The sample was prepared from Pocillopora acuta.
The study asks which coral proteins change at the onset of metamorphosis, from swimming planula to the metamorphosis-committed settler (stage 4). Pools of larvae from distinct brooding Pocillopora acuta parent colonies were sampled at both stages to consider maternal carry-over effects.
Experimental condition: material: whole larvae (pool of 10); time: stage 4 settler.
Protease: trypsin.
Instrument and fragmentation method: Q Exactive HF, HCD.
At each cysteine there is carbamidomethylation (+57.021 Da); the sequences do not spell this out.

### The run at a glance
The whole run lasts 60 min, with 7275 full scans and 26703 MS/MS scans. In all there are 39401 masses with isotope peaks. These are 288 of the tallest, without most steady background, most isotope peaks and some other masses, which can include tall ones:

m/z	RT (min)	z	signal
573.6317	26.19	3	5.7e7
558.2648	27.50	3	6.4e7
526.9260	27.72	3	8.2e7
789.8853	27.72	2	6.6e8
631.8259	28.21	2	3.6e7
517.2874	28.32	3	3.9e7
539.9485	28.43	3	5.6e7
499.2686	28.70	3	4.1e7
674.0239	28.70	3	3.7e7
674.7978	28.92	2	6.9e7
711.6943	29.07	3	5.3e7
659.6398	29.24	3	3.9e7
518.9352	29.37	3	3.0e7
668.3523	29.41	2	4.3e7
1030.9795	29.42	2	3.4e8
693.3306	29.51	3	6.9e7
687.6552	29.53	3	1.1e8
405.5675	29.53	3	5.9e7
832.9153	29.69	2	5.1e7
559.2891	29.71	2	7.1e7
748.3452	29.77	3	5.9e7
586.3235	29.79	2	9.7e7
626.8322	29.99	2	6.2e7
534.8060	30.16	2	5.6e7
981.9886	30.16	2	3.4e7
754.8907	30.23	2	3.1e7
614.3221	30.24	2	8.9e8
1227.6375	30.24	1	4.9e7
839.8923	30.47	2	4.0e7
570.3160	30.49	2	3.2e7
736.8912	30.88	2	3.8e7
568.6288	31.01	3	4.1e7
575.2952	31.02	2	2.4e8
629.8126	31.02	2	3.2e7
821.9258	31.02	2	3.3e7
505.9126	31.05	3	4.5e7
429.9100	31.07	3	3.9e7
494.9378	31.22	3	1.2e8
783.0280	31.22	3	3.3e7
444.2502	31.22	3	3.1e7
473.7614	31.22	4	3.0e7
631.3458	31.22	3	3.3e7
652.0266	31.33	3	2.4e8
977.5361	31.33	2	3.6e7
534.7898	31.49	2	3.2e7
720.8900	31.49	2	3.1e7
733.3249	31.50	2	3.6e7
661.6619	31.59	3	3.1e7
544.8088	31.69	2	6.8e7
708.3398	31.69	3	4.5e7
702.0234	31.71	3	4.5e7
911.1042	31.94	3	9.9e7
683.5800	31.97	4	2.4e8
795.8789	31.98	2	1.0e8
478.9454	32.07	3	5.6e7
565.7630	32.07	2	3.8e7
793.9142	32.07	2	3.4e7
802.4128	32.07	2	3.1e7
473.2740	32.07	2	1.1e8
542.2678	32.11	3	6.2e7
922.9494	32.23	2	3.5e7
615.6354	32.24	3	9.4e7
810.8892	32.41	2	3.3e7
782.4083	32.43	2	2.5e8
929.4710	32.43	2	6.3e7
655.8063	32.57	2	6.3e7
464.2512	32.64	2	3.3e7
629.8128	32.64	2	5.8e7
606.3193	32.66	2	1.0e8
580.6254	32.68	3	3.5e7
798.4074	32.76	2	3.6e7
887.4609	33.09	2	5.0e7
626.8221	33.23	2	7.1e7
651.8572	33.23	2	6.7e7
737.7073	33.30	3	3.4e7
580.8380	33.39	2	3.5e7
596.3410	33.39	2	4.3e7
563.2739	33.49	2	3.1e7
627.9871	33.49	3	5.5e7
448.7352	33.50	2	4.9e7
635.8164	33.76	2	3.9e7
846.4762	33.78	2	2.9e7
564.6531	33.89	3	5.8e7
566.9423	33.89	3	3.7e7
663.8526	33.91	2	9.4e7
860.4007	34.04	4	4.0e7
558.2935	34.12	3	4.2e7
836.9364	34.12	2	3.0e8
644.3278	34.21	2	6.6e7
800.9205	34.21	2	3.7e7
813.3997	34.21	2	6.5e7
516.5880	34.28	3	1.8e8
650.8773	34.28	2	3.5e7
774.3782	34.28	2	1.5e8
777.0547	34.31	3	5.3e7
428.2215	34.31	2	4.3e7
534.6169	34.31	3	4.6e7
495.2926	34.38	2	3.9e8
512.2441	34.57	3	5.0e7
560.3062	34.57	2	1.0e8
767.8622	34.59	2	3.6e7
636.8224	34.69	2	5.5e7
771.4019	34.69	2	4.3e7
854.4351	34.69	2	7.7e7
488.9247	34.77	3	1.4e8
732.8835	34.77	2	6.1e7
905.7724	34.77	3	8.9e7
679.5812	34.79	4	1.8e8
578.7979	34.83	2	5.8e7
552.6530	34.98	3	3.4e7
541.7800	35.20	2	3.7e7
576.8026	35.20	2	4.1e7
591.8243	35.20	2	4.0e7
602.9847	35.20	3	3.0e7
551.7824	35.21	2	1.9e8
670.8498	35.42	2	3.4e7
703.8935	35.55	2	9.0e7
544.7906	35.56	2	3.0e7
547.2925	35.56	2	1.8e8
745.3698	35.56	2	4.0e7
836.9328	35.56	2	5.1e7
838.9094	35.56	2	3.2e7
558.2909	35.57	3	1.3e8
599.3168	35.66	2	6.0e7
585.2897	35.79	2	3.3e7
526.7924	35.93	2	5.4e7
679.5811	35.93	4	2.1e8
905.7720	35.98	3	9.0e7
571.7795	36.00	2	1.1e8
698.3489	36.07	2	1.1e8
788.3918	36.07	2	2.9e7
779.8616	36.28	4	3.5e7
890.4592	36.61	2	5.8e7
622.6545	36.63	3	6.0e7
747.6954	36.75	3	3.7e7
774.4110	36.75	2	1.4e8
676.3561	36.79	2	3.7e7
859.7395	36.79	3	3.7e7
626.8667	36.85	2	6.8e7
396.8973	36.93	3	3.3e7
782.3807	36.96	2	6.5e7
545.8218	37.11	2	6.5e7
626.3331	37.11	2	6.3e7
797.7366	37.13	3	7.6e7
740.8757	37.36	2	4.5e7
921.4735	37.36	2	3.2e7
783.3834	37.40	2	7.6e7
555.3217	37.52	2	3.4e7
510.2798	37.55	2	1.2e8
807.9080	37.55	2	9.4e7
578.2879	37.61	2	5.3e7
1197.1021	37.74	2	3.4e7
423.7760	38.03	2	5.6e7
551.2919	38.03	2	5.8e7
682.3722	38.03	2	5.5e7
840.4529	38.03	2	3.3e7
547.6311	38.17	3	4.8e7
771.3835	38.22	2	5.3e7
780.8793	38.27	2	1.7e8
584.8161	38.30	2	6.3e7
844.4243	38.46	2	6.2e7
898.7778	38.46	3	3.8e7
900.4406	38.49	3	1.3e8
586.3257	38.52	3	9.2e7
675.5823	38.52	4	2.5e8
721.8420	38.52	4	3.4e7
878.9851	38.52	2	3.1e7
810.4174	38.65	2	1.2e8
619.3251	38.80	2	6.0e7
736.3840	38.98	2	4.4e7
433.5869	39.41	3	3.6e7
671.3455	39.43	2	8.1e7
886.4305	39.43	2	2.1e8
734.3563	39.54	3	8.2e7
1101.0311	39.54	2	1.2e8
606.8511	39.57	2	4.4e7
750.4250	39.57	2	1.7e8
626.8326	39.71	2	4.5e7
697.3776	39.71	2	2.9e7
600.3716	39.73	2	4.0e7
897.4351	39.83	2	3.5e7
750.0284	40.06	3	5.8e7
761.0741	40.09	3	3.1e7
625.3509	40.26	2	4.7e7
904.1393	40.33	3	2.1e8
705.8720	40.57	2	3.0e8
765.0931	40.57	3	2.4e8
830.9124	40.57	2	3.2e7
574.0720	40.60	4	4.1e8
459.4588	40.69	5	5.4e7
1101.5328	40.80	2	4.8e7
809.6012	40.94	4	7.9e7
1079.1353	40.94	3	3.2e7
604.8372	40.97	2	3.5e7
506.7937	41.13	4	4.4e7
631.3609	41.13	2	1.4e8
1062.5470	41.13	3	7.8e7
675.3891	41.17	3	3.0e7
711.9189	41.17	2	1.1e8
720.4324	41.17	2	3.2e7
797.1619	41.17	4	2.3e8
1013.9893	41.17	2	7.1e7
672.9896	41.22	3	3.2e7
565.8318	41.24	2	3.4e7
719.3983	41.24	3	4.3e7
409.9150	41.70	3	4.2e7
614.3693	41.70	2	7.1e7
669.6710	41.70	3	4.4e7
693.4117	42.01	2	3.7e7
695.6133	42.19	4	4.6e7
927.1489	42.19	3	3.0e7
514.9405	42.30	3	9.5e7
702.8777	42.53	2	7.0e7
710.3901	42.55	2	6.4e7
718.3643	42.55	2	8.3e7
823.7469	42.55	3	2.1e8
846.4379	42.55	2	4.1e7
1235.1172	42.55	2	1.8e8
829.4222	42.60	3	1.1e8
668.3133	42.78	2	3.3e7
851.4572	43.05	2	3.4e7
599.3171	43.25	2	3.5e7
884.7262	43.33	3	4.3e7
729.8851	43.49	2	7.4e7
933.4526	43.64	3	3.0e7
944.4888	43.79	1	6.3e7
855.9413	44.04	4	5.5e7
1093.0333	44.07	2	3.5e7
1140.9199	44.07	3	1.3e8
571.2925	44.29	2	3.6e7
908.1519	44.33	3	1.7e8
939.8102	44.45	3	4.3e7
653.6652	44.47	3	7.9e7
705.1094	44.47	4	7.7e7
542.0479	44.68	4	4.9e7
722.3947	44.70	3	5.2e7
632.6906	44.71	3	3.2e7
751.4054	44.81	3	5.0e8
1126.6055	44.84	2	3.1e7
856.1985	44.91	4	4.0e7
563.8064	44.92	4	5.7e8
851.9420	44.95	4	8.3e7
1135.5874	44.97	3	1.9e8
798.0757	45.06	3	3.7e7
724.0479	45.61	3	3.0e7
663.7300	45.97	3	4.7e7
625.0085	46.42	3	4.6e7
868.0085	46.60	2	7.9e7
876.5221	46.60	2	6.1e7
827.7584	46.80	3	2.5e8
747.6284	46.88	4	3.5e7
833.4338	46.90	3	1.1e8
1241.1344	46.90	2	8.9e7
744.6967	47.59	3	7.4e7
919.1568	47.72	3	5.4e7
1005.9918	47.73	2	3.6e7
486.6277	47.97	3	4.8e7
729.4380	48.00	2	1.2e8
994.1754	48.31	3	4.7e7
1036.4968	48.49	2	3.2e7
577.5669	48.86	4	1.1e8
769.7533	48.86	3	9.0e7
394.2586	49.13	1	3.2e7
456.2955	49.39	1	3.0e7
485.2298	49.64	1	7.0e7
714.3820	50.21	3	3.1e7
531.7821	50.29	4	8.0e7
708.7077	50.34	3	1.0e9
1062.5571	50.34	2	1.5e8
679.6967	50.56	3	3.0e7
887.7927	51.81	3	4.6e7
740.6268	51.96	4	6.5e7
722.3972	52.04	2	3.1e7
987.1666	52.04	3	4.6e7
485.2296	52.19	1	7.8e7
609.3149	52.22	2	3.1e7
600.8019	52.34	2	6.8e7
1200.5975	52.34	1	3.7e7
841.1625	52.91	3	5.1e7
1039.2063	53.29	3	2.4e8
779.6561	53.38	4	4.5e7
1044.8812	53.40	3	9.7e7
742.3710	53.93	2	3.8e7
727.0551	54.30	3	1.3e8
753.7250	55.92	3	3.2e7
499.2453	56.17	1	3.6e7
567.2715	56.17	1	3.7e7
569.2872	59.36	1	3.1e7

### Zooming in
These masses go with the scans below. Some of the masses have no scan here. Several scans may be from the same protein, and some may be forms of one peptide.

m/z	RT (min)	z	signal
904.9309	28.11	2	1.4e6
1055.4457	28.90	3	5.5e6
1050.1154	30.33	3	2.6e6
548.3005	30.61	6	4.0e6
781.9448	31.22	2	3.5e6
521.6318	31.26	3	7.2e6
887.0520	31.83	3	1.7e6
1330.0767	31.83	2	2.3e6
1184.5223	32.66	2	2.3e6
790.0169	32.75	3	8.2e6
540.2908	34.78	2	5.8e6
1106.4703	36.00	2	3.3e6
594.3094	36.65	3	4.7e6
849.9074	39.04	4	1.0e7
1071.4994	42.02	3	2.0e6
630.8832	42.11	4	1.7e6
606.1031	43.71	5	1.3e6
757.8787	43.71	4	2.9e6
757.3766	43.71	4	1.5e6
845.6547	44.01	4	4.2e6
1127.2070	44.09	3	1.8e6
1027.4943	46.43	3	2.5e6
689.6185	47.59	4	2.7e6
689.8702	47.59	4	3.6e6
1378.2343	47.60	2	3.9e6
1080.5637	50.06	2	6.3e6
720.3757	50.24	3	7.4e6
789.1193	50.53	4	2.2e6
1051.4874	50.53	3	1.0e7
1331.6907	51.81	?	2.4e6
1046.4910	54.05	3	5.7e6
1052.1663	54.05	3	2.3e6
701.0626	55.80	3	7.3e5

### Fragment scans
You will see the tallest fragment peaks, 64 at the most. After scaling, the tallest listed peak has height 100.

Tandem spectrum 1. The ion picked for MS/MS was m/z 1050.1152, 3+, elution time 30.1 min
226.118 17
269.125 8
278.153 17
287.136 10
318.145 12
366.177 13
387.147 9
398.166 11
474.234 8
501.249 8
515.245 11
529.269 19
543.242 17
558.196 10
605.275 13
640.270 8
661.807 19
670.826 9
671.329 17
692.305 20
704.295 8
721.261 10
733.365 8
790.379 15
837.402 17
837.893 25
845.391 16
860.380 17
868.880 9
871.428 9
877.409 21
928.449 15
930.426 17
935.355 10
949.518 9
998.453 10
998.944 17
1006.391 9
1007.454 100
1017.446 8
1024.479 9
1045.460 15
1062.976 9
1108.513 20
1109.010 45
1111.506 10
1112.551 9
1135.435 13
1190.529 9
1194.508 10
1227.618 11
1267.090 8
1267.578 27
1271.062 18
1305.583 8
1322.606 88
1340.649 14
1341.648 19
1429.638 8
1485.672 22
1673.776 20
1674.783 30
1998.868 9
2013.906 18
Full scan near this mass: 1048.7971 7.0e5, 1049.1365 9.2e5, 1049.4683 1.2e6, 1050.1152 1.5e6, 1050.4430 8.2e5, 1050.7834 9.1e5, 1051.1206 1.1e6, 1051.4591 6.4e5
Possible peptides: {"DGPQCYDVAEPGPNYYPNSFSGPKDDMK": "99%"}
Fragment assignments:
mz,ion
278.15,y2
733.37,y6
790.38,y7
877.41,y8
1024.48,y9
1111.51,y10
1322.61,y12
661.81,y12++
1485.67,y13
930.43,y16++
2013.91,y18
1007.45,y18++
398.17,b4
558.20,b5
721.26,b6
935.36,b8
1006.39,b9
1135.44,b10
860.38,y8-NH3
1305.58,y12-NH3
998.45,y18-H2O++
998.94,y18-NH3++
1062.98,y19-H2O++
226.12,int(PQ)
269.13,int(GPN)
366.18,int(PGPN)
692.31,int(PGPNYY)

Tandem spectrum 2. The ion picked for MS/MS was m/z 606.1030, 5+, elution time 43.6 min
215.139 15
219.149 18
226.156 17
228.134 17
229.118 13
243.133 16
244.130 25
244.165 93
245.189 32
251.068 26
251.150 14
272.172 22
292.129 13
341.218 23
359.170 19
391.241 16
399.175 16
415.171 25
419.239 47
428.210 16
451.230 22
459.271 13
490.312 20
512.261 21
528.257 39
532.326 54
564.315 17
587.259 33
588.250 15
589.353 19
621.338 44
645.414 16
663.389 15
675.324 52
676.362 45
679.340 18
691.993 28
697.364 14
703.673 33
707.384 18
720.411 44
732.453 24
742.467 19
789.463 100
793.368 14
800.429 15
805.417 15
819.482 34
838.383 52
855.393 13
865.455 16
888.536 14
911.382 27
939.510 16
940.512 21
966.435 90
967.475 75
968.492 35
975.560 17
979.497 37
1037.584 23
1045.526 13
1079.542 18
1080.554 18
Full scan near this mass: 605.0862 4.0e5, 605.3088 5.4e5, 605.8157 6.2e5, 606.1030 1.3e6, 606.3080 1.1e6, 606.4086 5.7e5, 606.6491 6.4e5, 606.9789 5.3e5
Possible peptides: {"GHGFITPDDGGKDIFVHISDIEGEFVPK": "90%"}
Fragment assignments:
mz,ion
244.17,y2
490.31,y4
676.36,y6
805.42,y7
865.46,y15++
399.18,b4
512.26,b5
703.67,b20+++
226.16,y2-H2O
451.23,y8-NH3++

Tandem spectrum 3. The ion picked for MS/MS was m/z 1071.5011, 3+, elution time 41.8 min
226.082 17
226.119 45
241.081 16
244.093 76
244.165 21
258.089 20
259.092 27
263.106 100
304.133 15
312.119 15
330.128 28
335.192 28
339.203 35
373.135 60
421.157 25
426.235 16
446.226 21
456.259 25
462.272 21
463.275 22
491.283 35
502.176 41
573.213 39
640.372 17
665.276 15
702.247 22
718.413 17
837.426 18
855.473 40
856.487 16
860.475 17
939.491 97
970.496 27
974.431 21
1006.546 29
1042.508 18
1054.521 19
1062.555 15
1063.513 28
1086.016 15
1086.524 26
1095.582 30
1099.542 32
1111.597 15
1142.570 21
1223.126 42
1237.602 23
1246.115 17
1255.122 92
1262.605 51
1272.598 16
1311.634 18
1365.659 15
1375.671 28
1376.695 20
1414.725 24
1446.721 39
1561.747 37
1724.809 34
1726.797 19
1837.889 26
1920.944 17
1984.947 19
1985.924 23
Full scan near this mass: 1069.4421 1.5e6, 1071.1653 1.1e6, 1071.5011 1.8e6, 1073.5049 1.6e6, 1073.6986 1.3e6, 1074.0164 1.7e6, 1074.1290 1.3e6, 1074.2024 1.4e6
Possible peptides: {"NEEEAEPQLSVM[Oxidation]LYDALYEDHNIGVSTK selected as M+2": "99%"}
Fragment assignments:
mz,ion
335.19,y3
491.28,y5
718.41,y7
855.47,y8
970.50,y9
1099.54,y10
1262.61,y11
1375.67,y12
1446.72,y13
1561.75,y14
1724.81,y15
1837.89,y16
1984.95,y17
1042.51,y18++
1086.02,y19++
1142.57,y20++
1255.12,y22++
244.09,b2
373.14,b3
502.18,b4
573.21,b5
702.25,b6
1920.94,y17-CH4SO
1223.13,y22-CH4SO++
1246.12,y22-H2O++
226.08,b2-H2O
226.12,int(PQ)
241.08,int(EE-H2O)
259.09,int(EE)
312.12,int(EEA-H2O)
330.13,int(EEA)
339.20,int(PQL)
426.24,int(PQLS)
1086.52,y19++ 13C

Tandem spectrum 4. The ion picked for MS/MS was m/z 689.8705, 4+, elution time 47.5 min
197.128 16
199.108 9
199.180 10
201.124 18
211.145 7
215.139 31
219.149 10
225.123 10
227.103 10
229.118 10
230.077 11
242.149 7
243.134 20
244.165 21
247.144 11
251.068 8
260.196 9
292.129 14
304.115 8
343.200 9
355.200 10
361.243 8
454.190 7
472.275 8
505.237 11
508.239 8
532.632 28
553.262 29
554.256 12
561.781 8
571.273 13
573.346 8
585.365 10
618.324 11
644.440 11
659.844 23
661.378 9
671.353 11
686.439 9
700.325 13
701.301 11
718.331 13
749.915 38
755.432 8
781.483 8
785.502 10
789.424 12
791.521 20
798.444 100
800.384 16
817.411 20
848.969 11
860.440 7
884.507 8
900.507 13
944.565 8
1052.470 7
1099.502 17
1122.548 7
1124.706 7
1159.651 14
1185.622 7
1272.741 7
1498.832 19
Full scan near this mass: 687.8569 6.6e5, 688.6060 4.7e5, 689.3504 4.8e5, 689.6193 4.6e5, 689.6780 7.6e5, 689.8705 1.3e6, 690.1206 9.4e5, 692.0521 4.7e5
Possible peptides: {"ELDNVFVIETPPELSQYHGILTIK selected as M+1": "99%"}
Fragment assignments:
mz,ion
260.20,y2
361.24,y3
644.44,y6
781.48,y7
944.57,y8
1159.65,y10
1272.74,y11
1498.83,y13
749.92,y13++
798.44,y14++
532.63,y14+++
848.97,y15++
243.13,b2
571.27,b5
718.33,b6
817.41,b7
789.42,y14-H2O++
225.12,b2-H2O
454.19,b4-H2O
553.26,b5-H2O
554.26,b5-NH3
700.33,b6-H2O
701.30,b6-NH3
800.38,b7-NH3
215.14,a2
199.11,int(TP)
201.12,int(LS)
219.15,int(VF-CO)
227.10,int(PE)
229.12,int(LD)
230.08,int(DN)
247.14,int(VF)
292.13,int(QY)

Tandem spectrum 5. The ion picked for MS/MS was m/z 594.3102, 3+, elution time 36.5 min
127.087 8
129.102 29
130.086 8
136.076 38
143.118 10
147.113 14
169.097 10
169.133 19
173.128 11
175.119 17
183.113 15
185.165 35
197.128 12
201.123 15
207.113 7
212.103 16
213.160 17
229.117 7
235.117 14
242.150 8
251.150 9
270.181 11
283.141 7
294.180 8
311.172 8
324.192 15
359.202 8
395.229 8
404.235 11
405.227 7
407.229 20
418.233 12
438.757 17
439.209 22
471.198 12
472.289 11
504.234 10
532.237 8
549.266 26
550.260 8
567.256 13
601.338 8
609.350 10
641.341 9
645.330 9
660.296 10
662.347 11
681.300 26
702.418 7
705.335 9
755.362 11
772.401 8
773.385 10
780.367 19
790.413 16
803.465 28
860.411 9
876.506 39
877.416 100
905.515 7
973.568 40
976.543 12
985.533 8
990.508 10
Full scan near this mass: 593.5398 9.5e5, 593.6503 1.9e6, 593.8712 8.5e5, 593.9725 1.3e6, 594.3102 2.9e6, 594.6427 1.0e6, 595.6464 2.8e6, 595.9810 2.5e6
Possible peptides: {"LGTNYLQLPVNCPYK selected as M+1": "99%"}
Fragment assignments:
mz,ion
147.11,y1
407.23,y3
567.26,y4
681.30,y5
780.37,y6
877.42,y7
439.21,y7++
990.51,y8
549.27,b5
662.35,b6
790.41,b7
129.10,y1-H2O
130.09,y1-NH3
532.24,b5-NH3
645.33,b6-NH3
772.40,b7-H2O
773.39,b7-NH3
143.12,a2
311.17,int(PVN)
471.20,int(PVNC)
136.08,imm(Y)

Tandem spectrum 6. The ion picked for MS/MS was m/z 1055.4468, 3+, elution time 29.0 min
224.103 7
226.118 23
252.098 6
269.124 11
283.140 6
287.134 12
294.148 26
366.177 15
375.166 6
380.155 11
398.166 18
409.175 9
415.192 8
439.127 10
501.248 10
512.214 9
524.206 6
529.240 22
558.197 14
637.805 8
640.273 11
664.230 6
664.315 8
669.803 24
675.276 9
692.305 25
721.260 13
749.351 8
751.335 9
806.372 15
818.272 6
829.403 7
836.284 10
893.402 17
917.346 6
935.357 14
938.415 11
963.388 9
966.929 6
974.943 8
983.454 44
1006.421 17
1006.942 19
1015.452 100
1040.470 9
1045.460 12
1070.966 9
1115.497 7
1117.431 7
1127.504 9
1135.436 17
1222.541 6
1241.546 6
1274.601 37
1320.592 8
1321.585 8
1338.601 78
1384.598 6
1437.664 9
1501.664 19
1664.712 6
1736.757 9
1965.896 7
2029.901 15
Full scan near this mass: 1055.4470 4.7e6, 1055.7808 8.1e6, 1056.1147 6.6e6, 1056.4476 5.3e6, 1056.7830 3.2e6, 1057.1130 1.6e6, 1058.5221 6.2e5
Relative to scan 1, the neutral mass is about 15.99 Da heavier. Shared peaks include that scan's b4, b5, b6, b8 and b10. Shifted by that mass: that scan's y2 to 294.15, y6 to 749.35, y7 to 806.37, y8 to 893.40, y9 to 1040.47.
Possible peptides: {"DGPQCYDVAEPGPNYYPNSFSGPKDDM[Oxidation]K": "99%"}
Fragment assignments:
mz,ion
294.15,y2
409.18,y3
524.21,y4
749.35,y6
806.37,y7
893.40,y8
1040.47,y9
1127.50,y10
1241.55,y11
1338.60,y12
669.80,y12++
1501.66,y13
751.34,y13++
1664.71,y14
938.42,y16++
966.93,y17++
2029.90,y18
1015.45,y18++
1115.50,y20++
1222.54,y22++
398.17,b4
558.20,b5
721.26,b6
836.28,b7
935.36,b8
1135.44,b10
366.18,y6-H2O++
829.40,y8-CH4SO
1274.60,y12-CH4SO
1320.59,y12-H2O
637.81,y12-CH4SO++
1437.66,y13-CH4SO
1965.90,y18-CH4SO
983.45,y18-CH4SO++
1006.94,y18-NH3++
1070.97,y19-H2O++
252.10,b3-H2O
380.16,b4-H2O
818.27,b7-H2O
917.35,b8-H2O
1117.43,b10-H2O
226.12,int(PQ)
269.12,int(GPN)
283.14,int(GPQ)
375.17,int(PNY)
439.13,int(CYD)
529.24,int(PGPNY)
692.31,int(PGPNYY)
1321.59,y12-H2O 13C

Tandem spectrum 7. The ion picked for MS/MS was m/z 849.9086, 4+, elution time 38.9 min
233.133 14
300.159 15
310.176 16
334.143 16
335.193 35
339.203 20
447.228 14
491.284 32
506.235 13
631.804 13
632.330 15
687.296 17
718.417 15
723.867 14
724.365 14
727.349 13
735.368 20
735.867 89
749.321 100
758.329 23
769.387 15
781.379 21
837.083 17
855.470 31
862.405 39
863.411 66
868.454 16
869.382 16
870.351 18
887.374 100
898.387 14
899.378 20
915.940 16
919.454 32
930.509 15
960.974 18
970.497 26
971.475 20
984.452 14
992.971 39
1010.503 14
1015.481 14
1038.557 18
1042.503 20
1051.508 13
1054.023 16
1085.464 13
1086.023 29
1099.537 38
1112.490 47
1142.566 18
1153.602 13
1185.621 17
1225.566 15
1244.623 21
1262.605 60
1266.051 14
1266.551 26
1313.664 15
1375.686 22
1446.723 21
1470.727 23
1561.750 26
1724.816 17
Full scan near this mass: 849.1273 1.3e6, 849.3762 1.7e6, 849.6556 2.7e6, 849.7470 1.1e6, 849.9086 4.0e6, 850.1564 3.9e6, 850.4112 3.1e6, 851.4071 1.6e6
Possible peptides: {"GKNEEEAEPQLSVM[Oxidation]LYDALYEDHNIGVSTK selected as M+1": "99%"}
Fragment assignments:
mz,ion
335.19,y3
491.28,y5
718.42,y7
855.47,y8
970.50,y9
1099.54,y10
1262.61,y11
631.80,y11++
1375.69,y12
1446.72,y13
723.87,y13++
1561.75,y14
781.38,y14++
1724.82,y15
919.45,y16++
992.97,y17++
1042.50,y18++
1086.02,y19++
1142.57,y20++
837.08,y22+++
687.30,b6
758.33,b7
887.37,b8
1112.49,b10
1225.57,b11
960.97,y17-CH4SO++
984.45,y17-NH3++
1010.50,y18-CH4SO++
1054.02,y19-CH4SO++
870.35,b8-NH3
334.14,int(SVM[Oxidation])
339.20,int(PQL)
447.23,int(LSVM[Oxidation])
724.37,y13++ 13C

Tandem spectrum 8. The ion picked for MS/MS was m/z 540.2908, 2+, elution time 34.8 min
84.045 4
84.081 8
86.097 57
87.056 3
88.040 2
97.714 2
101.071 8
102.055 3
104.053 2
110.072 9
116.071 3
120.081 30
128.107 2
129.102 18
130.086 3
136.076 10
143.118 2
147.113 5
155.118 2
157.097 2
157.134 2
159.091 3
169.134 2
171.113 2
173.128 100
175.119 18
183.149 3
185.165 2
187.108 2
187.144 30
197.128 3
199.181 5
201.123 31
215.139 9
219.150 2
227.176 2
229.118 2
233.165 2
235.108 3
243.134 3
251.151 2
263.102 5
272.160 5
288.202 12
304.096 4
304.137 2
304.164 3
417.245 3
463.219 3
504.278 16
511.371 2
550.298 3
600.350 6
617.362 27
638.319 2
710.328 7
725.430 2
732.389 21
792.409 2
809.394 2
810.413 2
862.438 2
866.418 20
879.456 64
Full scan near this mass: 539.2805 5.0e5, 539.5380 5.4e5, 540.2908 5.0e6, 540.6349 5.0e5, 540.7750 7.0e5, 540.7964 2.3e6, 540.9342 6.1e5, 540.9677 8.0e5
Possible peptides: {"TVFDISLER": "99%"}
Fragment assignments:
mz,ion
175.12,y1
304.16,y2
417.25,y3
504.28,y4
617.36,y5
732.39,y6
879.46,y7
201.12,b2
463.22,b4
862.44,y7-NH3
173.13,a2
215.14,int(LE-CO)
229.12,int(DI)
235.11,int(FD-CO)
243.13,int(LE)
263.10,int(FD)
84.05,imm(E-H2O)
86.10,imm(L/I)
88.04,imm(D)
102.06,imm(E)
120.08,imm(F)

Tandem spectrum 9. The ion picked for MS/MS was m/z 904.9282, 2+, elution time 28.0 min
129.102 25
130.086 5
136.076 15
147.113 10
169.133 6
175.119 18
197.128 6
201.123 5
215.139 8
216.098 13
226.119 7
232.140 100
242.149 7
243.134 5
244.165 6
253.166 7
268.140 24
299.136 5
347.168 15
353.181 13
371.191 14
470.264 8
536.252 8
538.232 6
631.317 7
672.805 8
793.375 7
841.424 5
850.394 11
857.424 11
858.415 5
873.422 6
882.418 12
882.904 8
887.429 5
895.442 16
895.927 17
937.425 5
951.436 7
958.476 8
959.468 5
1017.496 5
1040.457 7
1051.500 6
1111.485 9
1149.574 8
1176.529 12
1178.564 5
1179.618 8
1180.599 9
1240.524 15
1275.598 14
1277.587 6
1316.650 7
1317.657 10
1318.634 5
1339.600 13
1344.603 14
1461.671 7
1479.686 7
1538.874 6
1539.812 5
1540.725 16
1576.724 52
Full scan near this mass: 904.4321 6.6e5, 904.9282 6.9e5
Possible peptides: {"ELQVVEAM[Oxidation]EDICQTK": "99%"}
Fragment assignments:
mz,ion
147.11,y1
536.25,y4
1040.46,y8
1111.49,y9
1240.52,y10
1339.60,y11
243.13,b2
371.19,b3
470.26,b4
129.10,y1-H2O
130.09,y1-NH3
631.32,y5-H2O
1176.53,y10-CH4SO
1275.60,y11-CH4SO
353.18,b3-H2O
215.14,a2
895.93,p-H2O++

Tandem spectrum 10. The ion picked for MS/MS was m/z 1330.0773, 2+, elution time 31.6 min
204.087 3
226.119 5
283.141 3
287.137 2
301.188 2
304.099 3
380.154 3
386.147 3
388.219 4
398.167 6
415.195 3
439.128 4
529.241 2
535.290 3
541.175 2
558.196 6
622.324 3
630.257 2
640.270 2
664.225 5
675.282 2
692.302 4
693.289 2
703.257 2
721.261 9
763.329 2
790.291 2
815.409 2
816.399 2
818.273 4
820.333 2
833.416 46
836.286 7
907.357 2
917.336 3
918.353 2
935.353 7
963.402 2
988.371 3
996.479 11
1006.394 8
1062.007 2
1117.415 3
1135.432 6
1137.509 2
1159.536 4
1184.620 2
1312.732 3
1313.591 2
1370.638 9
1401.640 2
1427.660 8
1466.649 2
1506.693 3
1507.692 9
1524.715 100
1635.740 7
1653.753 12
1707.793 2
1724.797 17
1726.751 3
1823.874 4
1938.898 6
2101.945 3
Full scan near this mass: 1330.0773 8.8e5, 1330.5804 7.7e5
Against scan 1, the neutral mass is about 489.18 Da lighter. The peaks in common include that scan's b4, b5, b6, b8, b9 and b10. Shifted by that mass: scan 1's y7 to 301.19 (y3 here), y8 to 388.22 (y4 here), y9 to 535.29 (y5 here), y10 to 622.32 (y6 here), y12 to 833.42 (y8 here).
Possible peptides: {"DGPQCYDVAEPGPNYYPNSFSGPK": "99%"}
Fragment assignments:
mz,ion
301.19,y3
388.22,y4
535.29,y5
622.32,y6
833.42,y8
996.48,y9
1159.54,y10
1370.64,y12
1427.66,y13
1524.72,y14
1653.75,y15
1724.80,y16
1823.87,y17
1938.90,y18
2101.95,y19
398.17,b4
558.20,b5
721.26,b6
836.29,b7
935.35,b8
1006.39,b9
1135.43,b10
815.41,y8-H2O
816.40,y8-NH3
1506.69,y14-H2O
1507.69,y14-NH3
1635.74,y15-H2O
380.15,b4-H2O
541.18,b5-NH3
703.26,b6-H2O
818.27,b7-H2O
917.34,b8-H2O
988.37,b9-H2O
1117.42,b10-H2O
907.36,a8
226.12,int(PQ)
283.14,int(GPQ)
386.15,int(PQC)
439.13,int(CYD)
529.24,int(PGPNY)
692.30,int(PGPNYY)

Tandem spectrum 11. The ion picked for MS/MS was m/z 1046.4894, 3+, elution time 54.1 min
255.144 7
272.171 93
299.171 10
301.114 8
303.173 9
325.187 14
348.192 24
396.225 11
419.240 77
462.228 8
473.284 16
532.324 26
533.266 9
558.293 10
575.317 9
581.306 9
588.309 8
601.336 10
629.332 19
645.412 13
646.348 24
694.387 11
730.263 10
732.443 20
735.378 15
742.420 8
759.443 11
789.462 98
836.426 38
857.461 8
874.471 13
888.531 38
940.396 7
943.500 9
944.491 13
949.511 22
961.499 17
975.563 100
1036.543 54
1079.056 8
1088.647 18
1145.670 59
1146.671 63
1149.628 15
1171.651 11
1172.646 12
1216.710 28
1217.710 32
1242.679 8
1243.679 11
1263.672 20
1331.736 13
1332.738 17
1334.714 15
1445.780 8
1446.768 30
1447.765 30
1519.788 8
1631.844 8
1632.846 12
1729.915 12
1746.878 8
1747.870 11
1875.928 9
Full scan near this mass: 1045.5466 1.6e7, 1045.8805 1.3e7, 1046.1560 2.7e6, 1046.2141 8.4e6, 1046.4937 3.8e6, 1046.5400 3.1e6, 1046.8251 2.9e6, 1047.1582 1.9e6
Possible peptides: {"SMFDFDDYADTVPINAANLSITFDAVQR selected as M+1": "90%"}
Fragment assignments:
mz,ion
473.28,y4
588.31,y5
735.38,y6
836.43,y7
949.51,y8
1036.54,y9
1149.63,y10
575.32,y10++
1263.67,y11
1334.71,y12
1519.79,y14
1729.92,y16

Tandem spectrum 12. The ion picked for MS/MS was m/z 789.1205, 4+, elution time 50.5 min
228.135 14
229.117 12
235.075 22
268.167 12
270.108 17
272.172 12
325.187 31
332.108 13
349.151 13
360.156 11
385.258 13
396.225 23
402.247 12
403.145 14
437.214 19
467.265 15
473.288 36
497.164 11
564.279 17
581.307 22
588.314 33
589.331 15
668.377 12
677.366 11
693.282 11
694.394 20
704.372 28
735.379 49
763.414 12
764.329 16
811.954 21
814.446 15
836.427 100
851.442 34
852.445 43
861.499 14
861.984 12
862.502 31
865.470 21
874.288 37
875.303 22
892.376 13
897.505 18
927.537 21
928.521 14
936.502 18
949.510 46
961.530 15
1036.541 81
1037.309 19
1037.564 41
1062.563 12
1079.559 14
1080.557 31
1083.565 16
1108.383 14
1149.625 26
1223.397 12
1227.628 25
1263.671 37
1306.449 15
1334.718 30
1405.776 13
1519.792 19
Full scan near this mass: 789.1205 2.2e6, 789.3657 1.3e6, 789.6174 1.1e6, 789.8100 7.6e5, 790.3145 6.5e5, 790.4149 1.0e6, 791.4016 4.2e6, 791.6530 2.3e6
Possible peptides: {"SM[Oxidation]FDFDDYADTVPINAANLSITFDAVQR selected as M+1": "99%"}
Fragment assignments:
mz,ion
402.25,y3
473.29,y4
588.31,y5
735.38,y6
836.43,y7
949.51,y8
1036.54,y9
1149.63,y10
1263.67,y11
1334.72,y12
1519.79,y14
865.47,y16++
235.08,b2
497.16,b4
874.29,b7
1108.38,b9
1306.45,b11-H2O
228.14,int(IN)
325.19,int(PIN)
396.23,int(PINA)
467.27,int(PINAA)
581.31,int(PINAAN)

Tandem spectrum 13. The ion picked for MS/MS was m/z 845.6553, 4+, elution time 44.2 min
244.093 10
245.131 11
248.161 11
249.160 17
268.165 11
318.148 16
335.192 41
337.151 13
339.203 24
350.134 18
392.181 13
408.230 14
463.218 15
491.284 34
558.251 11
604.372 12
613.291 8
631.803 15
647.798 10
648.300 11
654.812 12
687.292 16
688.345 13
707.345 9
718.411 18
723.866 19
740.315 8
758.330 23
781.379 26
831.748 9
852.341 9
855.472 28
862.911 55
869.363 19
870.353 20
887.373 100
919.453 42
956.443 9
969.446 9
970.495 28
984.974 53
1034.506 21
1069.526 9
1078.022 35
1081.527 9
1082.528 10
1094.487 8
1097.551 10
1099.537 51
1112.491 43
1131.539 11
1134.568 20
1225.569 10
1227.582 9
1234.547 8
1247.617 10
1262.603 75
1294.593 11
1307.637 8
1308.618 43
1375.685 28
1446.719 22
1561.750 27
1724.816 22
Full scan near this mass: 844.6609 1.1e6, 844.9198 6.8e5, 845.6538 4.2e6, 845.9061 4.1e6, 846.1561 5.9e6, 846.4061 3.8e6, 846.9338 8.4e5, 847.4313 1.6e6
Possible peptides: {"GKNEEEAEPQLSVMLYDALYEDHNIGVSTK": "99%"}
Fragment assignments:
mz,ion
248.16,y2
335.19,y3
491.28,y5
604.37,y6
718.41,y7
855.47,y8
970.50,y9
1099.54,y10
1262.60,y11
631.80,y11++
1375.69,y12
688.35,y12++
1446.72,y13
723.87,y13++
1561.75,y14
781.38,y14++
1724.82,y15
862.91,y15++
919.45,y16++
984.97,y17++
1034.51,y18++
1078.02,y19++
1134.57,y20++
831.75,y22+++
558.25,b5
687.29,b6
758.33,b7
887.37,b8
1112.49,b10
1225.57,b11
613.29,b11++
1081.53,y10-H2O
740.32,b7-H2O
869.36,b8-H2O
870.35,b8-NH3
1294.59,b12-H2O
647.80,b12-H2O++
244.09,int(NE)
245.13,int(ML)
318.15,int(SVM)
339.20,int(PQL)
350.13,int(YDA)
392.18,int(LYD)
463.22,int(LYDA)
648.30,b12-H2O++ 13C
1082.53,y10-H2O 13C

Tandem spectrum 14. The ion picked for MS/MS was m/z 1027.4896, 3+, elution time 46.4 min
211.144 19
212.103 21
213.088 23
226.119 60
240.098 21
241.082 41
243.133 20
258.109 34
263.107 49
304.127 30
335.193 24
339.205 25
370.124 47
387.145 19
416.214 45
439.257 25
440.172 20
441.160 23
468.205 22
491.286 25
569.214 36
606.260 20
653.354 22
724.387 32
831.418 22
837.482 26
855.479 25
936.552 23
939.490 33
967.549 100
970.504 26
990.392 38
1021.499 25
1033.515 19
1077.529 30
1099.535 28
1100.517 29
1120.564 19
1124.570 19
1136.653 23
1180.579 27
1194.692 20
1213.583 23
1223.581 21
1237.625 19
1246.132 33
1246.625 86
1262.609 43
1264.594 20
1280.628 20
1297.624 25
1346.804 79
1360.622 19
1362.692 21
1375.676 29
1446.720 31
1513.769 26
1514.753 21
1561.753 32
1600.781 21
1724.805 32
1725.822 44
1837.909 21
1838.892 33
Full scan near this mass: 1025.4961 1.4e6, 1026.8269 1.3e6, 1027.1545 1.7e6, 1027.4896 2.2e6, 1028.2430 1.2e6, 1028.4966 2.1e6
Against scan 13, the neutral mass is about 299.15 Da lighter. Shared peaks include scan 13's y8, y9, y10, y11, y12, y13, y14 and y15.
Possible peptides: {"EEEAEPQLSVMLYDALYEDHNIGVSTK": "90%"}
Fragment assignments:
mz,ion
335.19,y3
491.29,y5
855.48,y8
970.50,y9
1099.54,y10
1262.61,y11
1375.68,y12
1446.72,y13
1561.75,y14
1724.81,y15
1837.91,y16
241.08,b2-H2O
370.12,b3-H2O
441.16,b4-H2O
1021.50,p-H2O+++
339.21,int(PQL)
1725.82,y15 13C

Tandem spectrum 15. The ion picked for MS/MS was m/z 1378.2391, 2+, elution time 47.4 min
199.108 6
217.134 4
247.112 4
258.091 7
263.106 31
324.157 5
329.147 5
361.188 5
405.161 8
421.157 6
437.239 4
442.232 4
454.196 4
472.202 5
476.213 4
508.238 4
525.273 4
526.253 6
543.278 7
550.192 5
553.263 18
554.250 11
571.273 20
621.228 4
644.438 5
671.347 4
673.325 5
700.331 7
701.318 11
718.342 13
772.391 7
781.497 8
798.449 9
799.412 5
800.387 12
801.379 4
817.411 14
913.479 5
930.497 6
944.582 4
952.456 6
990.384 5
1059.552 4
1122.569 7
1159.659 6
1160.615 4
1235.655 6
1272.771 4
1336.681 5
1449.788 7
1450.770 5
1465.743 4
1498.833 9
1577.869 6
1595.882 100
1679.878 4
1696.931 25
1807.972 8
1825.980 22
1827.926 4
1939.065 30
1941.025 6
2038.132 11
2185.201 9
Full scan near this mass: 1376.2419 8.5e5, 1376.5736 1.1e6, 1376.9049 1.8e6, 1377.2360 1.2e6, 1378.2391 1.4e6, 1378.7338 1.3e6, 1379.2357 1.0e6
Possible peptides: {"ELDNVFVIETPPELSQYHGILTIK": "90%"}
Fragment assignments:
mz,ion
644.44,y6
781.50,y7
1159.66,y10
1498.83,y13
1595.88,y14
798.45,y14++
1696.93,y15
1825.98,y16
913.48,y16++
1939.07,y17
2038.13,y18
2185.20,y19
472.20,b4
571.27,b5
718.34,b6
817.41,b7
930.50,b8
1059.55,b9
1577.87,y14-H2O
1807.97,y16-H2O
454.20,b4-H2O
553.26,b5-H2O
554.25,b5-NH3
700.33,b6-H2O
701.32,b6-NH3
799.41,b7-H2O
800.39,b7-NH3
1336.68,b12-H2O
1465.74,b13-H2O
543.28,a5
199.11,int(TP)
324.16,int(PPE)
329.15,int(DNV)
361.19,int(NVF)
437.24,int(PPEL)
442.23,int(LDNV)
476.21,int(DNVF)

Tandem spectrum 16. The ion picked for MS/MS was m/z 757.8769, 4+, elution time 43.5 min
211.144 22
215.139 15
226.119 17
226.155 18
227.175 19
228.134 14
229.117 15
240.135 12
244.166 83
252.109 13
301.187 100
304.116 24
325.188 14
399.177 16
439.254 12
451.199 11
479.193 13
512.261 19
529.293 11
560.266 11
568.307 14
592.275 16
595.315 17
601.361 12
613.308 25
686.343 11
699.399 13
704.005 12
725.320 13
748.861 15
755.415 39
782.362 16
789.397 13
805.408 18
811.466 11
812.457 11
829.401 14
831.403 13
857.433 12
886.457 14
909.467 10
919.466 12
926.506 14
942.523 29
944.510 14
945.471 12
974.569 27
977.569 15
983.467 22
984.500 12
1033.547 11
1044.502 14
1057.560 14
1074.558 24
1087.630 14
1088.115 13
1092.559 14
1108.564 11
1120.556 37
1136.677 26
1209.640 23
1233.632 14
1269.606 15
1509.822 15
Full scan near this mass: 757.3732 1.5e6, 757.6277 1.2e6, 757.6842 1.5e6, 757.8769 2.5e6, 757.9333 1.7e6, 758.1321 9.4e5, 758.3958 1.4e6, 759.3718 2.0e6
Possible peptides: {"GHGFITPDDGGKDIFVHISDIEGEFVPK selected as M+2": "90%"}
Fragment assignments:
mz,ion
244.17,y2
805.41,y7
1120.56,y10
1233.63,y11
252.11,b3
399.18,b4
512.26,b5
613.31,b6
226.16,y2-H2O
1092.56,y20-H2O++

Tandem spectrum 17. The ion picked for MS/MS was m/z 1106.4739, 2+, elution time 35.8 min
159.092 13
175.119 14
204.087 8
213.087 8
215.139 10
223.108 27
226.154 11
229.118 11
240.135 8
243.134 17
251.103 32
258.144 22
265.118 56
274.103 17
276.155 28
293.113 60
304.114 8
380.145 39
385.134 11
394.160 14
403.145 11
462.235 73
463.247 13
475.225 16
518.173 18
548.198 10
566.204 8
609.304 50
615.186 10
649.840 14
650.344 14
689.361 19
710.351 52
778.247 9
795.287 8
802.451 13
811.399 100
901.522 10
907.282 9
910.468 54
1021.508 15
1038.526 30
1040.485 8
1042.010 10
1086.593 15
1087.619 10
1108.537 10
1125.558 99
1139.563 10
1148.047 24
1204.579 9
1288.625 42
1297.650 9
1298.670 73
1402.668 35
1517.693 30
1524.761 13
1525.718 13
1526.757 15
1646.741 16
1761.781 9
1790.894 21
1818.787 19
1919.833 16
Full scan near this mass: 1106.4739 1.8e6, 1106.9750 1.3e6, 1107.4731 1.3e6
Possible peptides: {"YETGDEDNYSQVTTFWEK": "99%"}
Fragment assignments:
mz,ion
276.16,y2
462.24,y3
609.30,y4
710.35,y5
811.40,y6
910.47,y7
1038.53,y8
1125.56,y9
1288.63,y10
1402.67,y11
1517.69,y12
1646.74,y13
1818.79,y15
1919.83,y16
293.11,b2
394.16,b3
566.20,b5
258.14,y2-H2O
1021.51,y8-NH3
1108.54,y9-NH3
548.20,b5-H2O
265.12,a2
223.11,int(YS-CO)
251.10,int(YS)
274.10,int(TGD)
403.15,int(ETGD)
159.09,imm(W)

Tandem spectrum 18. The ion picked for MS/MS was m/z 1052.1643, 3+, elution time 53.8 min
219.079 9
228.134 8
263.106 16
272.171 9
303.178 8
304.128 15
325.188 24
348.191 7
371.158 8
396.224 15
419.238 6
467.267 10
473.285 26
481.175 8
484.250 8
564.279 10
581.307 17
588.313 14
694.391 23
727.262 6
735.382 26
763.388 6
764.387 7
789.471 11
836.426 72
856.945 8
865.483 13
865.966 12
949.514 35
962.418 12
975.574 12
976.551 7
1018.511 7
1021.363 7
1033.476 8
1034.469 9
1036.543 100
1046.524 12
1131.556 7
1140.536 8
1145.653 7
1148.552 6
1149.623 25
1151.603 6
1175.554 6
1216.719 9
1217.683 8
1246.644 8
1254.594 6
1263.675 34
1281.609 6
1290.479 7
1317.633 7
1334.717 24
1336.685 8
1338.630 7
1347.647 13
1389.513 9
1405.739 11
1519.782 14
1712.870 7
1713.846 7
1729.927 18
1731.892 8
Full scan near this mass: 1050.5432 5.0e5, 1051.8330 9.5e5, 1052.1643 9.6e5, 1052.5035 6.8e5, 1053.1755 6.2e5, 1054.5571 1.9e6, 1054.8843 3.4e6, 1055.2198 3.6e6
Possible peptides: {"SM[Oxidation]FNFDDYADTVPINAANLSITFDAVQR selected as M+3": "80%"}
Fragment assignments:
mz,ion
303.18,y2
473.29,y4
588.31,y5
735.38,y6
836.43,y7
949.51,y8
1036.54,y9
1149.62,y10
1263.68,y11
1334.72,y12
1405.74,y13
1519.78,y14
1729.93,y16
1246.64,y11-NH3
856.95,y16-NH3++
228.13,int(IN)
263.11,int(FD)
325.19,int(PIN)
396.22,int(PINA)
581.31,int(PINAAN)

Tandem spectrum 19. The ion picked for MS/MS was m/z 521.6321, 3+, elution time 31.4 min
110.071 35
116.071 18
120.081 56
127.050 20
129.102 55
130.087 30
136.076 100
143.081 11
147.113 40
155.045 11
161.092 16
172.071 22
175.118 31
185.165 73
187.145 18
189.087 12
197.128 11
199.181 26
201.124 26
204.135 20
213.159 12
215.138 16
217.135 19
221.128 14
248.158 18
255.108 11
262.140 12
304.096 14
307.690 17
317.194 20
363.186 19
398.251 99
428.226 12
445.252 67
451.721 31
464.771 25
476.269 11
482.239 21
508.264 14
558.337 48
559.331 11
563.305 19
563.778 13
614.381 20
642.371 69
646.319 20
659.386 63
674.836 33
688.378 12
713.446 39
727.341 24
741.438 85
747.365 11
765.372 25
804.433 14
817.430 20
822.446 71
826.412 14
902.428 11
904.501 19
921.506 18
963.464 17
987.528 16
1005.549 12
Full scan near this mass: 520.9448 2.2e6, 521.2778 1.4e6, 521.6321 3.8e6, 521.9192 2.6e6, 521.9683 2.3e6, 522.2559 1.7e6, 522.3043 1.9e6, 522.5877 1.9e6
Possible peptides: {"RIQPFVYTIQAAR": "99%"}
Fragment assignments:
mz,ion
175.12,y1
317.19,y3
445.25,y4
558.34,y5
659.39,y6
822.45,y7
921.51,y8
398.25,b3
248.16,b4++
642.37,b5
741.44,b6
904.50,b7
1005.55,b8
428.23,y4-NH3
804.43,y7-H2O
987.53,b8-H2O
614.38,a5
713.45,a6
143.08,int(AA)
187.15,int(TI-CO)
197.13,int(TI-H2O)
215.14,int(TI)
120.08,imm(F)
136.08,imm(Y)

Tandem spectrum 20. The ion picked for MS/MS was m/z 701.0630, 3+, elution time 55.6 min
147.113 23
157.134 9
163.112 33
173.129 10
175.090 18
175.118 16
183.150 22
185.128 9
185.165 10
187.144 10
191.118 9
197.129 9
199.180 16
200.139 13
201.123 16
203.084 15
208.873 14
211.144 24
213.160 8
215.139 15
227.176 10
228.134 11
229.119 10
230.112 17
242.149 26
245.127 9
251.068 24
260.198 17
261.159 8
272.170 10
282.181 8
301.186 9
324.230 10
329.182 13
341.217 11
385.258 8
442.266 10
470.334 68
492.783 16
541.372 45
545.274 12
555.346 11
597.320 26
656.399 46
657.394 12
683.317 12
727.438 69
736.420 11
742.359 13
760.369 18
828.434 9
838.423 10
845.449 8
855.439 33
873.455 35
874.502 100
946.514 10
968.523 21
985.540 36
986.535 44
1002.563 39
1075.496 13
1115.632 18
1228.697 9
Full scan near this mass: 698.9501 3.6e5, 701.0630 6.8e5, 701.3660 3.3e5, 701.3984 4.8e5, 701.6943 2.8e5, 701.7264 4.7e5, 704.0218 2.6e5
Possible peptides: {"AMTQLTGGLLLQFADAPLLK": "99%"}
Fragment assignments:
mz,ion
147.11,y1
260.20,y2
187.14,y3++
470.33,y4
541.37,y5
656.40,y6
727.44,y7
874.50,y8
1002.56,y9
203.08,b2
545.27,b5
760.37,b8
873.46,b9
986.54,b10
985.54,y9-NH3
492.78,y9-H2O++
742.36,b8-H2O
855.44,b9-H2O
968.52,b10-H2O
175.09,a2
183.15,int(PL-CO)
197.13,int(LT-H2O)
199.18,int(LL-CO)
211.14,int(PL)
215.14,int(LT)
227.18,int(LL)
228.13,int(GGL)
230.11,int(TQ)
242.15,int(QL)
282.18,int(APL)
324.23,int(PLL)
329.18,int(LTGG)
341.22,int(GGLL)

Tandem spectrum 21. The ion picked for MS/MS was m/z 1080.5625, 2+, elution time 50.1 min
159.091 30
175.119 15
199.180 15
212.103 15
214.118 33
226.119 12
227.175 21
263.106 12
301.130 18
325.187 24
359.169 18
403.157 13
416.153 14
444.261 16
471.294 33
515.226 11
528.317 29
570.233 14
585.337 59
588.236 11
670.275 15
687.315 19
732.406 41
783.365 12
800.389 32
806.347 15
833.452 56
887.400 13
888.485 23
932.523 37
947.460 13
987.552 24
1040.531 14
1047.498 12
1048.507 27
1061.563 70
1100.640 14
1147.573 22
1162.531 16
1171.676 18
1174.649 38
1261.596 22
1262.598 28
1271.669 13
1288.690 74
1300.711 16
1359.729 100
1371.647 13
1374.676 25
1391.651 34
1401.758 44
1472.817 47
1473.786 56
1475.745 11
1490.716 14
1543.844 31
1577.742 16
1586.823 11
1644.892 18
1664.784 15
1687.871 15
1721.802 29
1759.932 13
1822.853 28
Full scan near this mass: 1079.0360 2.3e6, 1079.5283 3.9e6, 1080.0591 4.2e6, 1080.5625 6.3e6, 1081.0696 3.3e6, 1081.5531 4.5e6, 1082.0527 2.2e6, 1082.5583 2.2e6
Possible peptides: {"FPNITIVIVDLQGETNEEK selected as M+1": "80%"}
Fragment assignments:
mz,ion
806.35,y7
1047.50,y9
1162.53,y10
1261.60,y11
1374.68,y12
1586.82,y14
1687.87,y15
359.17,b3
1048.51,y9 13C
1262.60,y11 13C

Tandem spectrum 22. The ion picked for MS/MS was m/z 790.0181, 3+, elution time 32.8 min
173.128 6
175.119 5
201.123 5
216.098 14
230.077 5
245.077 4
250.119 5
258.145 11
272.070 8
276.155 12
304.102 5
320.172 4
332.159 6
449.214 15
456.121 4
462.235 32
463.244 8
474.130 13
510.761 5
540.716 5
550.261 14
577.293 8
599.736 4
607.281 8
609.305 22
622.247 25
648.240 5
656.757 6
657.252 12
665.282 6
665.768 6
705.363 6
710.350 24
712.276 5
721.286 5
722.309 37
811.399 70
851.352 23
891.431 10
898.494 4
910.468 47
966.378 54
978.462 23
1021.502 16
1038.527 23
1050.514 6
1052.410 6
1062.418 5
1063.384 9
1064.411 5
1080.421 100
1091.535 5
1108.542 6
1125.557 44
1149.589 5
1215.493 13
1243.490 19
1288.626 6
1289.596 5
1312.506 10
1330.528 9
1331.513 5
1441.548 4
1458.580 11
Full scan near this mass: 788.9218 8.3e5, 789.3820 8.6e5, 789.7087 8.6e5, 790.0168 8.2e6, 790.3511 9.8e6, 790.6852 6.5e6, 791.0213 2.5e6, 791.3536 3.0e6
Compared with scan 17, the neutral mass is about 156.10 Da heavier. Shared peaks include that scan's y3, y4, y5, y6, y7, y8, y9 and y10. Moved by the same mass: scan 17's b2 to 449.21 (b3 here), b3 to 550.26 (b4 here), b5 to 722.31 (b6 here).
Possible peptides: {"RYETGDEDNYSQVTTFWEK": "99%"}
Fragment assignments:
mz,ion
276.16,y2
462.24,y3
609.31,y4
710.35,y5
811.40,y6
910.47,y7
1038.53,y8
1125.56,y9
1288.63,y10
320.17,b2
449.21,b3
550.26,b4
607.28,b5
722.31,b6
851.35,b7
966.38,b8
1080.42,b9
540.72,b9++
1243.49,b10
622.25,b10++
1330.53,b11
665.77,b11++
1458.58,b12
258.15,y2-H2O
1021.50,y8-NH3
510.76,y8-H2O++
1108.54,y9-NH3
1062.42,b9-H2O
1063.38,b9-NH3
1312.51,b11-H2O
656.76,b11-H2O++
657.25,b11-NH3++
1441.55,b12-NH3
721.29,b12-NH3++
1215.49,a10
173.13,int(VT-CO)
201.12,int(VT)
216.10,int(SQ)
230.08,int(DN)
245.08,int(DE)

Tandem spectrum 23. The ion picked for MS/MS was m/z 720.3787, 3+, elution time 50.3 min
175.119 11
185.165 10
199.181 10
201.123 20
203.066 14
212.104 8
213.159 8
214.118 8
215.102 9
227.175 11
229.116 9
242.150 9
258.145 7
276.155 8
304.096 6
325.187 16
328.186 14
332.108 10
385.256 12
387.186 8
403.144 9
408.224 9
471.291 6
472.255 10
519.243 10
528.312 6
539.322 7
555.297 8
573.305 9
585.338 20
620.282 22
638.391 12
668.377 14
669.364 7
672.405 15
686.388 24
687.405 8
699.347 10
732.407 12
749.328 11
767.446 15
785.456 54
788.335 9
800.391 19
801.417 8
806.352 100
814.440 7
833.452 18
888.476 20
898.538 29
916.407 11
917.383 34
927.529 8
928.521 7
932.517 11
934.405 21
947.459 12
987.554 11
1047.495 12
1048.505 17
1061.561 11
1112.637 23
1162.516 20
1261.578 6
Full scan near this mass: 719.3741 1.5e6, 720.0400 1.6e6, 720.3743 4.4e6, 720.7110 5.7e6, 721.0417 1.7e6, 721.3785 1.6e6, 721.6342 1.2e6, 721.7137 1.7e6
Possible peptides: {"FPNITIVIVDLQGETNEEK": "99%"}
Fragment assignments:
mz,ion
276.16,y2
519.24,y4
620.28,y5
749.33,y6
806.35,y7
934.41,y8
1047.50,y9
1162.52,y10
1261.58,y11
472.26,b4
573.31,b5
686.39,b6
785.46,b7
898.54,b8
1112.64,b10
258.15,y2-H2O
387.19,y3-H2O
788.34,y7-H2O
916.41,y8-H2O
917.38,y8-NH3
555.30,b5-H2O
668.38,b6-H2O
669.36,b6-NH3
767.45,b7-H2O
185.17,int(IV-CO)
201.12,int(DL-CO)
212.10,int(PN)
213.16,int(IV)
215.10,int(VD)
229.12,int(DL)
242.15,int(LQ)
325.19,int(PNI)
328.19,int(IVD)
539.32,int(PNITI)
638.39,int(PNITIV)

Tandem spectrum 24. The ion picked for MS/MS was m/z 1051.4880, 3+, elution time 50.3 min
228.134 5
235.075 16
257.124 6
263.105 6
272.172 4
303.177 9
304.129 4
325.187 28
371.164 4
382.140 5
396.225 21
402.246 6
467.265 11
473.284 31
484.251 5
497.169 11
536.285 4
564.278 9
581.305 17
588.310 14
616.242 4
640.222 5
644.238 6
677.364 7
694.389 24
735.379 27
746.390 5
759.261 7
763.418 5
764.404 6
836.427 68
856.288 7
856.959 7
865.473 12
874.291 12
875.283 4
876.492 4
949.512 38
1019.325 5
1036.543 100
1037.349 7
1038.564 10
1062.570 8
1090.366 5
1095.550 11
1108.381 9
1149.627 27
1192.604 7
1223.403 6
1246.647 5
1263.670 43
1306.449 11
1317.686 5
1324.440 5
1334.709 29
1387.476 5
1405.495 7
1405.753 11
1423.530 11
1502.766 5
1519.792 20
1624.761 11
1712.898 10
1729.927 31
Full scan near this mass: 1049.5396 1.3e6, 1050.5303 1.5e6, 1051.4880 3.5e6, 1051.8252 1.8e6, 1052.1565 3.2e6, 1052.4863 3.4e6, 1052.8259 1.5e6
Possible peptides: {"SM[Oxidation]FDFDDYADTVPINAANLSITFDAVQR": "99%"}
Fragment assignments:
mz,ion
303.18,y2
402.25,y3
473.28,y4
588.31,y5
735.38,y6
836.43,y7
949.51,y8
1036.54,y9
1149.63,y10
1263.67,y11
1334.71,y12
1405.75,y13
1519.79,y14
1729.93,y16
865.47,y16++
235.08,b2
382.14,b3
497.17,b4
644.24,b5
759.26,b6
874.29,b7
1037.35,b8
1108.38,b9
1423.53,b12
1246.65,y11-NH3
1317.69,y12-NH3
1502.77,y14-NH3
1712.90,y16-NH3
856.96,y16-NH3++
856.29,b7-H2O
1306.45,b11-H2O
616.24,a5
228.13,int(IN)
257.12,int(NAA)
263.11,int(FD)
325.19,int(PIN)
396.23,int(PINA)
467.27,int(PINAA)
581.31,int(PINAAN)

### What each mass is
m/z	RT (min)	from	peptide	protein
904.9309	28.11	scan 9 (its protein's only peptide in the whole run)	ELQVVEAM[Oxidation]EDICQTK	Saposin B-type domain-containing protein (A0A3M6TY31) (rests on one peptide)
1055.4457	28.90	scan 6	DGPQCYDVAEPGPNYYPNSFSGPKDDM[Oxidation]K	Catalase (A0A3M6TQ00)
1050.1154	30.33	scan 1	DGPQCYDVAEPGPNYYPNSFSGPKDDMK	Catalase (A0A3M6TQ00)
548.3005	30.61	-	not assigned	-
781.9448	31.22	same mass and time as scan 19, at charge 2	RIQPFVYTIQAAR	Aminotransferase class V domain-containing protein (A0A3M6UCN8)
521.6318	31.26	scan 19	RIQPFVYTIQAAR	Aminotransferase class V domain-containing protein (A0A3M6UCN8)
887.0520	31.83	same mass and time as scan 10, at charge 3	DGPQCYDVAEPGPNYYPNSFSGPK	Catalase (A0A3M6TQ00)
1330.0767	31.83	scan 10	DGPQCYDVAEPGPNYYPNSFSGPK	Catalase (A0A3M6TQ00)
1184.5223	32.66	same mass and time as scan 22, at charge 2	RYETGDEDNYSQVTTFWEK	Catalase (A0A3M6TQ00)
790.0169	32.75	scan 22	RYETGDEDNYSQVTTFWEK	Catalase (A0A3M6TQ00)
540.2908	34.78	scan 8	TVFDISLER	glutamate carboxypeptidase II (A0AAU9WK60)
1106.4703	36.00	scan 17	YETGDEDNYSQVTTFWEK	Catalase (A0A3M6TQ00)
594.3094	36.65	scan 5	LGTNYLQLPVNCPYK selected as M+1	Catalase (A0A3M6TQ00)
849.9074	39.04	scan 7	GKNEEEAEPQLSVM[Oxidation]LYDALYEDHNIGVSTK selected as M+1	Aminotransferase class V domain-containing protein (A0A3M6UCN8)
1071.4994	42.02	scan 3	NEEEAEPQLSVM[Oxidation]LYDALYEDHNIGVSTK selected as M+2	Aminotransferase class V domain-containing protein (A0A3M6UCN8)
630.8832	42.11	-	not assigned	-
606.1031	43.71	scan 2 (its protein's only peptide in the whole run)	GHGFITPDDGGKDIFVHISDIEGEFVPK	CSD domain-containing protein (A0A3M6V2E1) (rests on one peptide)
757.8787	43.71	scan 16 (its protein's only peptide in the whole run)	GHGFITPDDGGKDIFVHISDIEGEFVPK selected as M+2	CSD domain-containing protein (A0A3M6V2E1) (rests on one peptide)
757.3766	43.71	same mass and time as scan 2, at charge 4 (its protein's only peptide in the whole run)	GHGFITPDDGGKDIFVHISDIEGEFVPK	CSD domain-containing protein (A0A3M6V2E1) (rests on one peptide)
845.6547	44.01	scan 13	GKNEEEAEPQLSVMLYDALYEDHNIGVSTK	Aminotransferase class V domain-containing protein (A0A3M6UCN8)
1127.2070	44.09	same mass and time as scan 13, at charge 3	GKNEEEAEPQLSVMLYDALYEDHNIGVSTK	Aminotransferase class V domain-containing protein (A0A3M6UCN8)
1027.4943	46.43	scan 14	EEEAEPQLSVMLYDALYEDHNIGVSTK	Aminotransferase class V domain-containing protein (A0A3M6UCN8)
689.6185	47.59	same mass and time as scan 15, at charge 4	ELDNVFVIETPPELSQYHGILTIK	Aminotransferase class V domain-containing protein (A0A3M6UCN8)
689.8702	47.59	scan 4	ELDNVFVIETPPELSQYHGILTIK selected as M+1	Aminotransferase class V domain-containing protein (A0A3M6UCN8)
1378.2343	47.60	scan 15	ELDNVFVIETPPELSQYHGILTIK	Aminotransferase class V domain-containing protein (A0A3M6UCN8)
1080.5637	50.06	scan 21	FPNITIVIVDLQGETNEEK selected as M+1 (uncertain)	Aminotransferase class V domain-containing protein (A0A3M6UCN8), if the peptide is right
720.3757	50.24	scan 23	FPNITIVIVDLQGETNEEK	Aminotransferase class V domain-containing protein (A0A3M6UCN8)
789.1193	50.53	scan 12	SM[Oxidation]FDFDDYADTVPINAANLSITFDAVQR selected as M+1	Aminotransferase class V domain-containing protein (A0A3M6UCN8)
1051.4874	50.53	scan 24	SM[Oxidation]FDFDDYADTVPINAANLSITFDAVQR	Aminotransferase class V domain-containing protein (A0A3M6UCN8)
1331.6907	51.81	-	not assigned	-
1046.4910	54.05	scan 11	SMFDFDDYADTVPINAANLSITFDAVQR selected as M+1	Aminotransferase class V domain-containing protein (A0A3M6UCN8)
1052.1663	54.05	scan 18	SM[Oxidation]FNFDDYADTVPINAANLSITFDAVQR selected as M+3 (uncertain)	a variant or close relative of Aminotransferase class V domain-containing protein (A0A3M6UCN8), if the peptide is right
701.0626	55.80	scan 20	AMTQLTGGLLLQFADAPLLK	glutamate carboxypeptidase II (A0AAU9WK60)

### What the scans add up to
- Scans 1, 5, 6, 10, 17 and 22: 5 peptides of Catalase (pdam_00001882, A0A3M6TQ00, Pocillopora damicornis). These scans cover residues 386-400, 412-439 and 453-471 of its 540 residues.
- Scans 3, 4, 7, 11, 12, 13, 14, 15, 19, 23 and 24: 7 peptides of Aminotransferase class V domain-containing protein (pdam_00012627, A0A3M6UCN8, Pocillopora damicornis). These scans cover residues 61-88, 106-118, 179-197, 233-256 and 273-302 of its 337 residues. Scans 18 and 21 may belong here too.
- Scans 8 and 20: 2 peptides of glutamate carboxypeptidase II (PMEA_00006385, A0AAU9WK60, Pocillopora meandrina). These scans cover residues 503-511 and 585-604 of its 762 residues.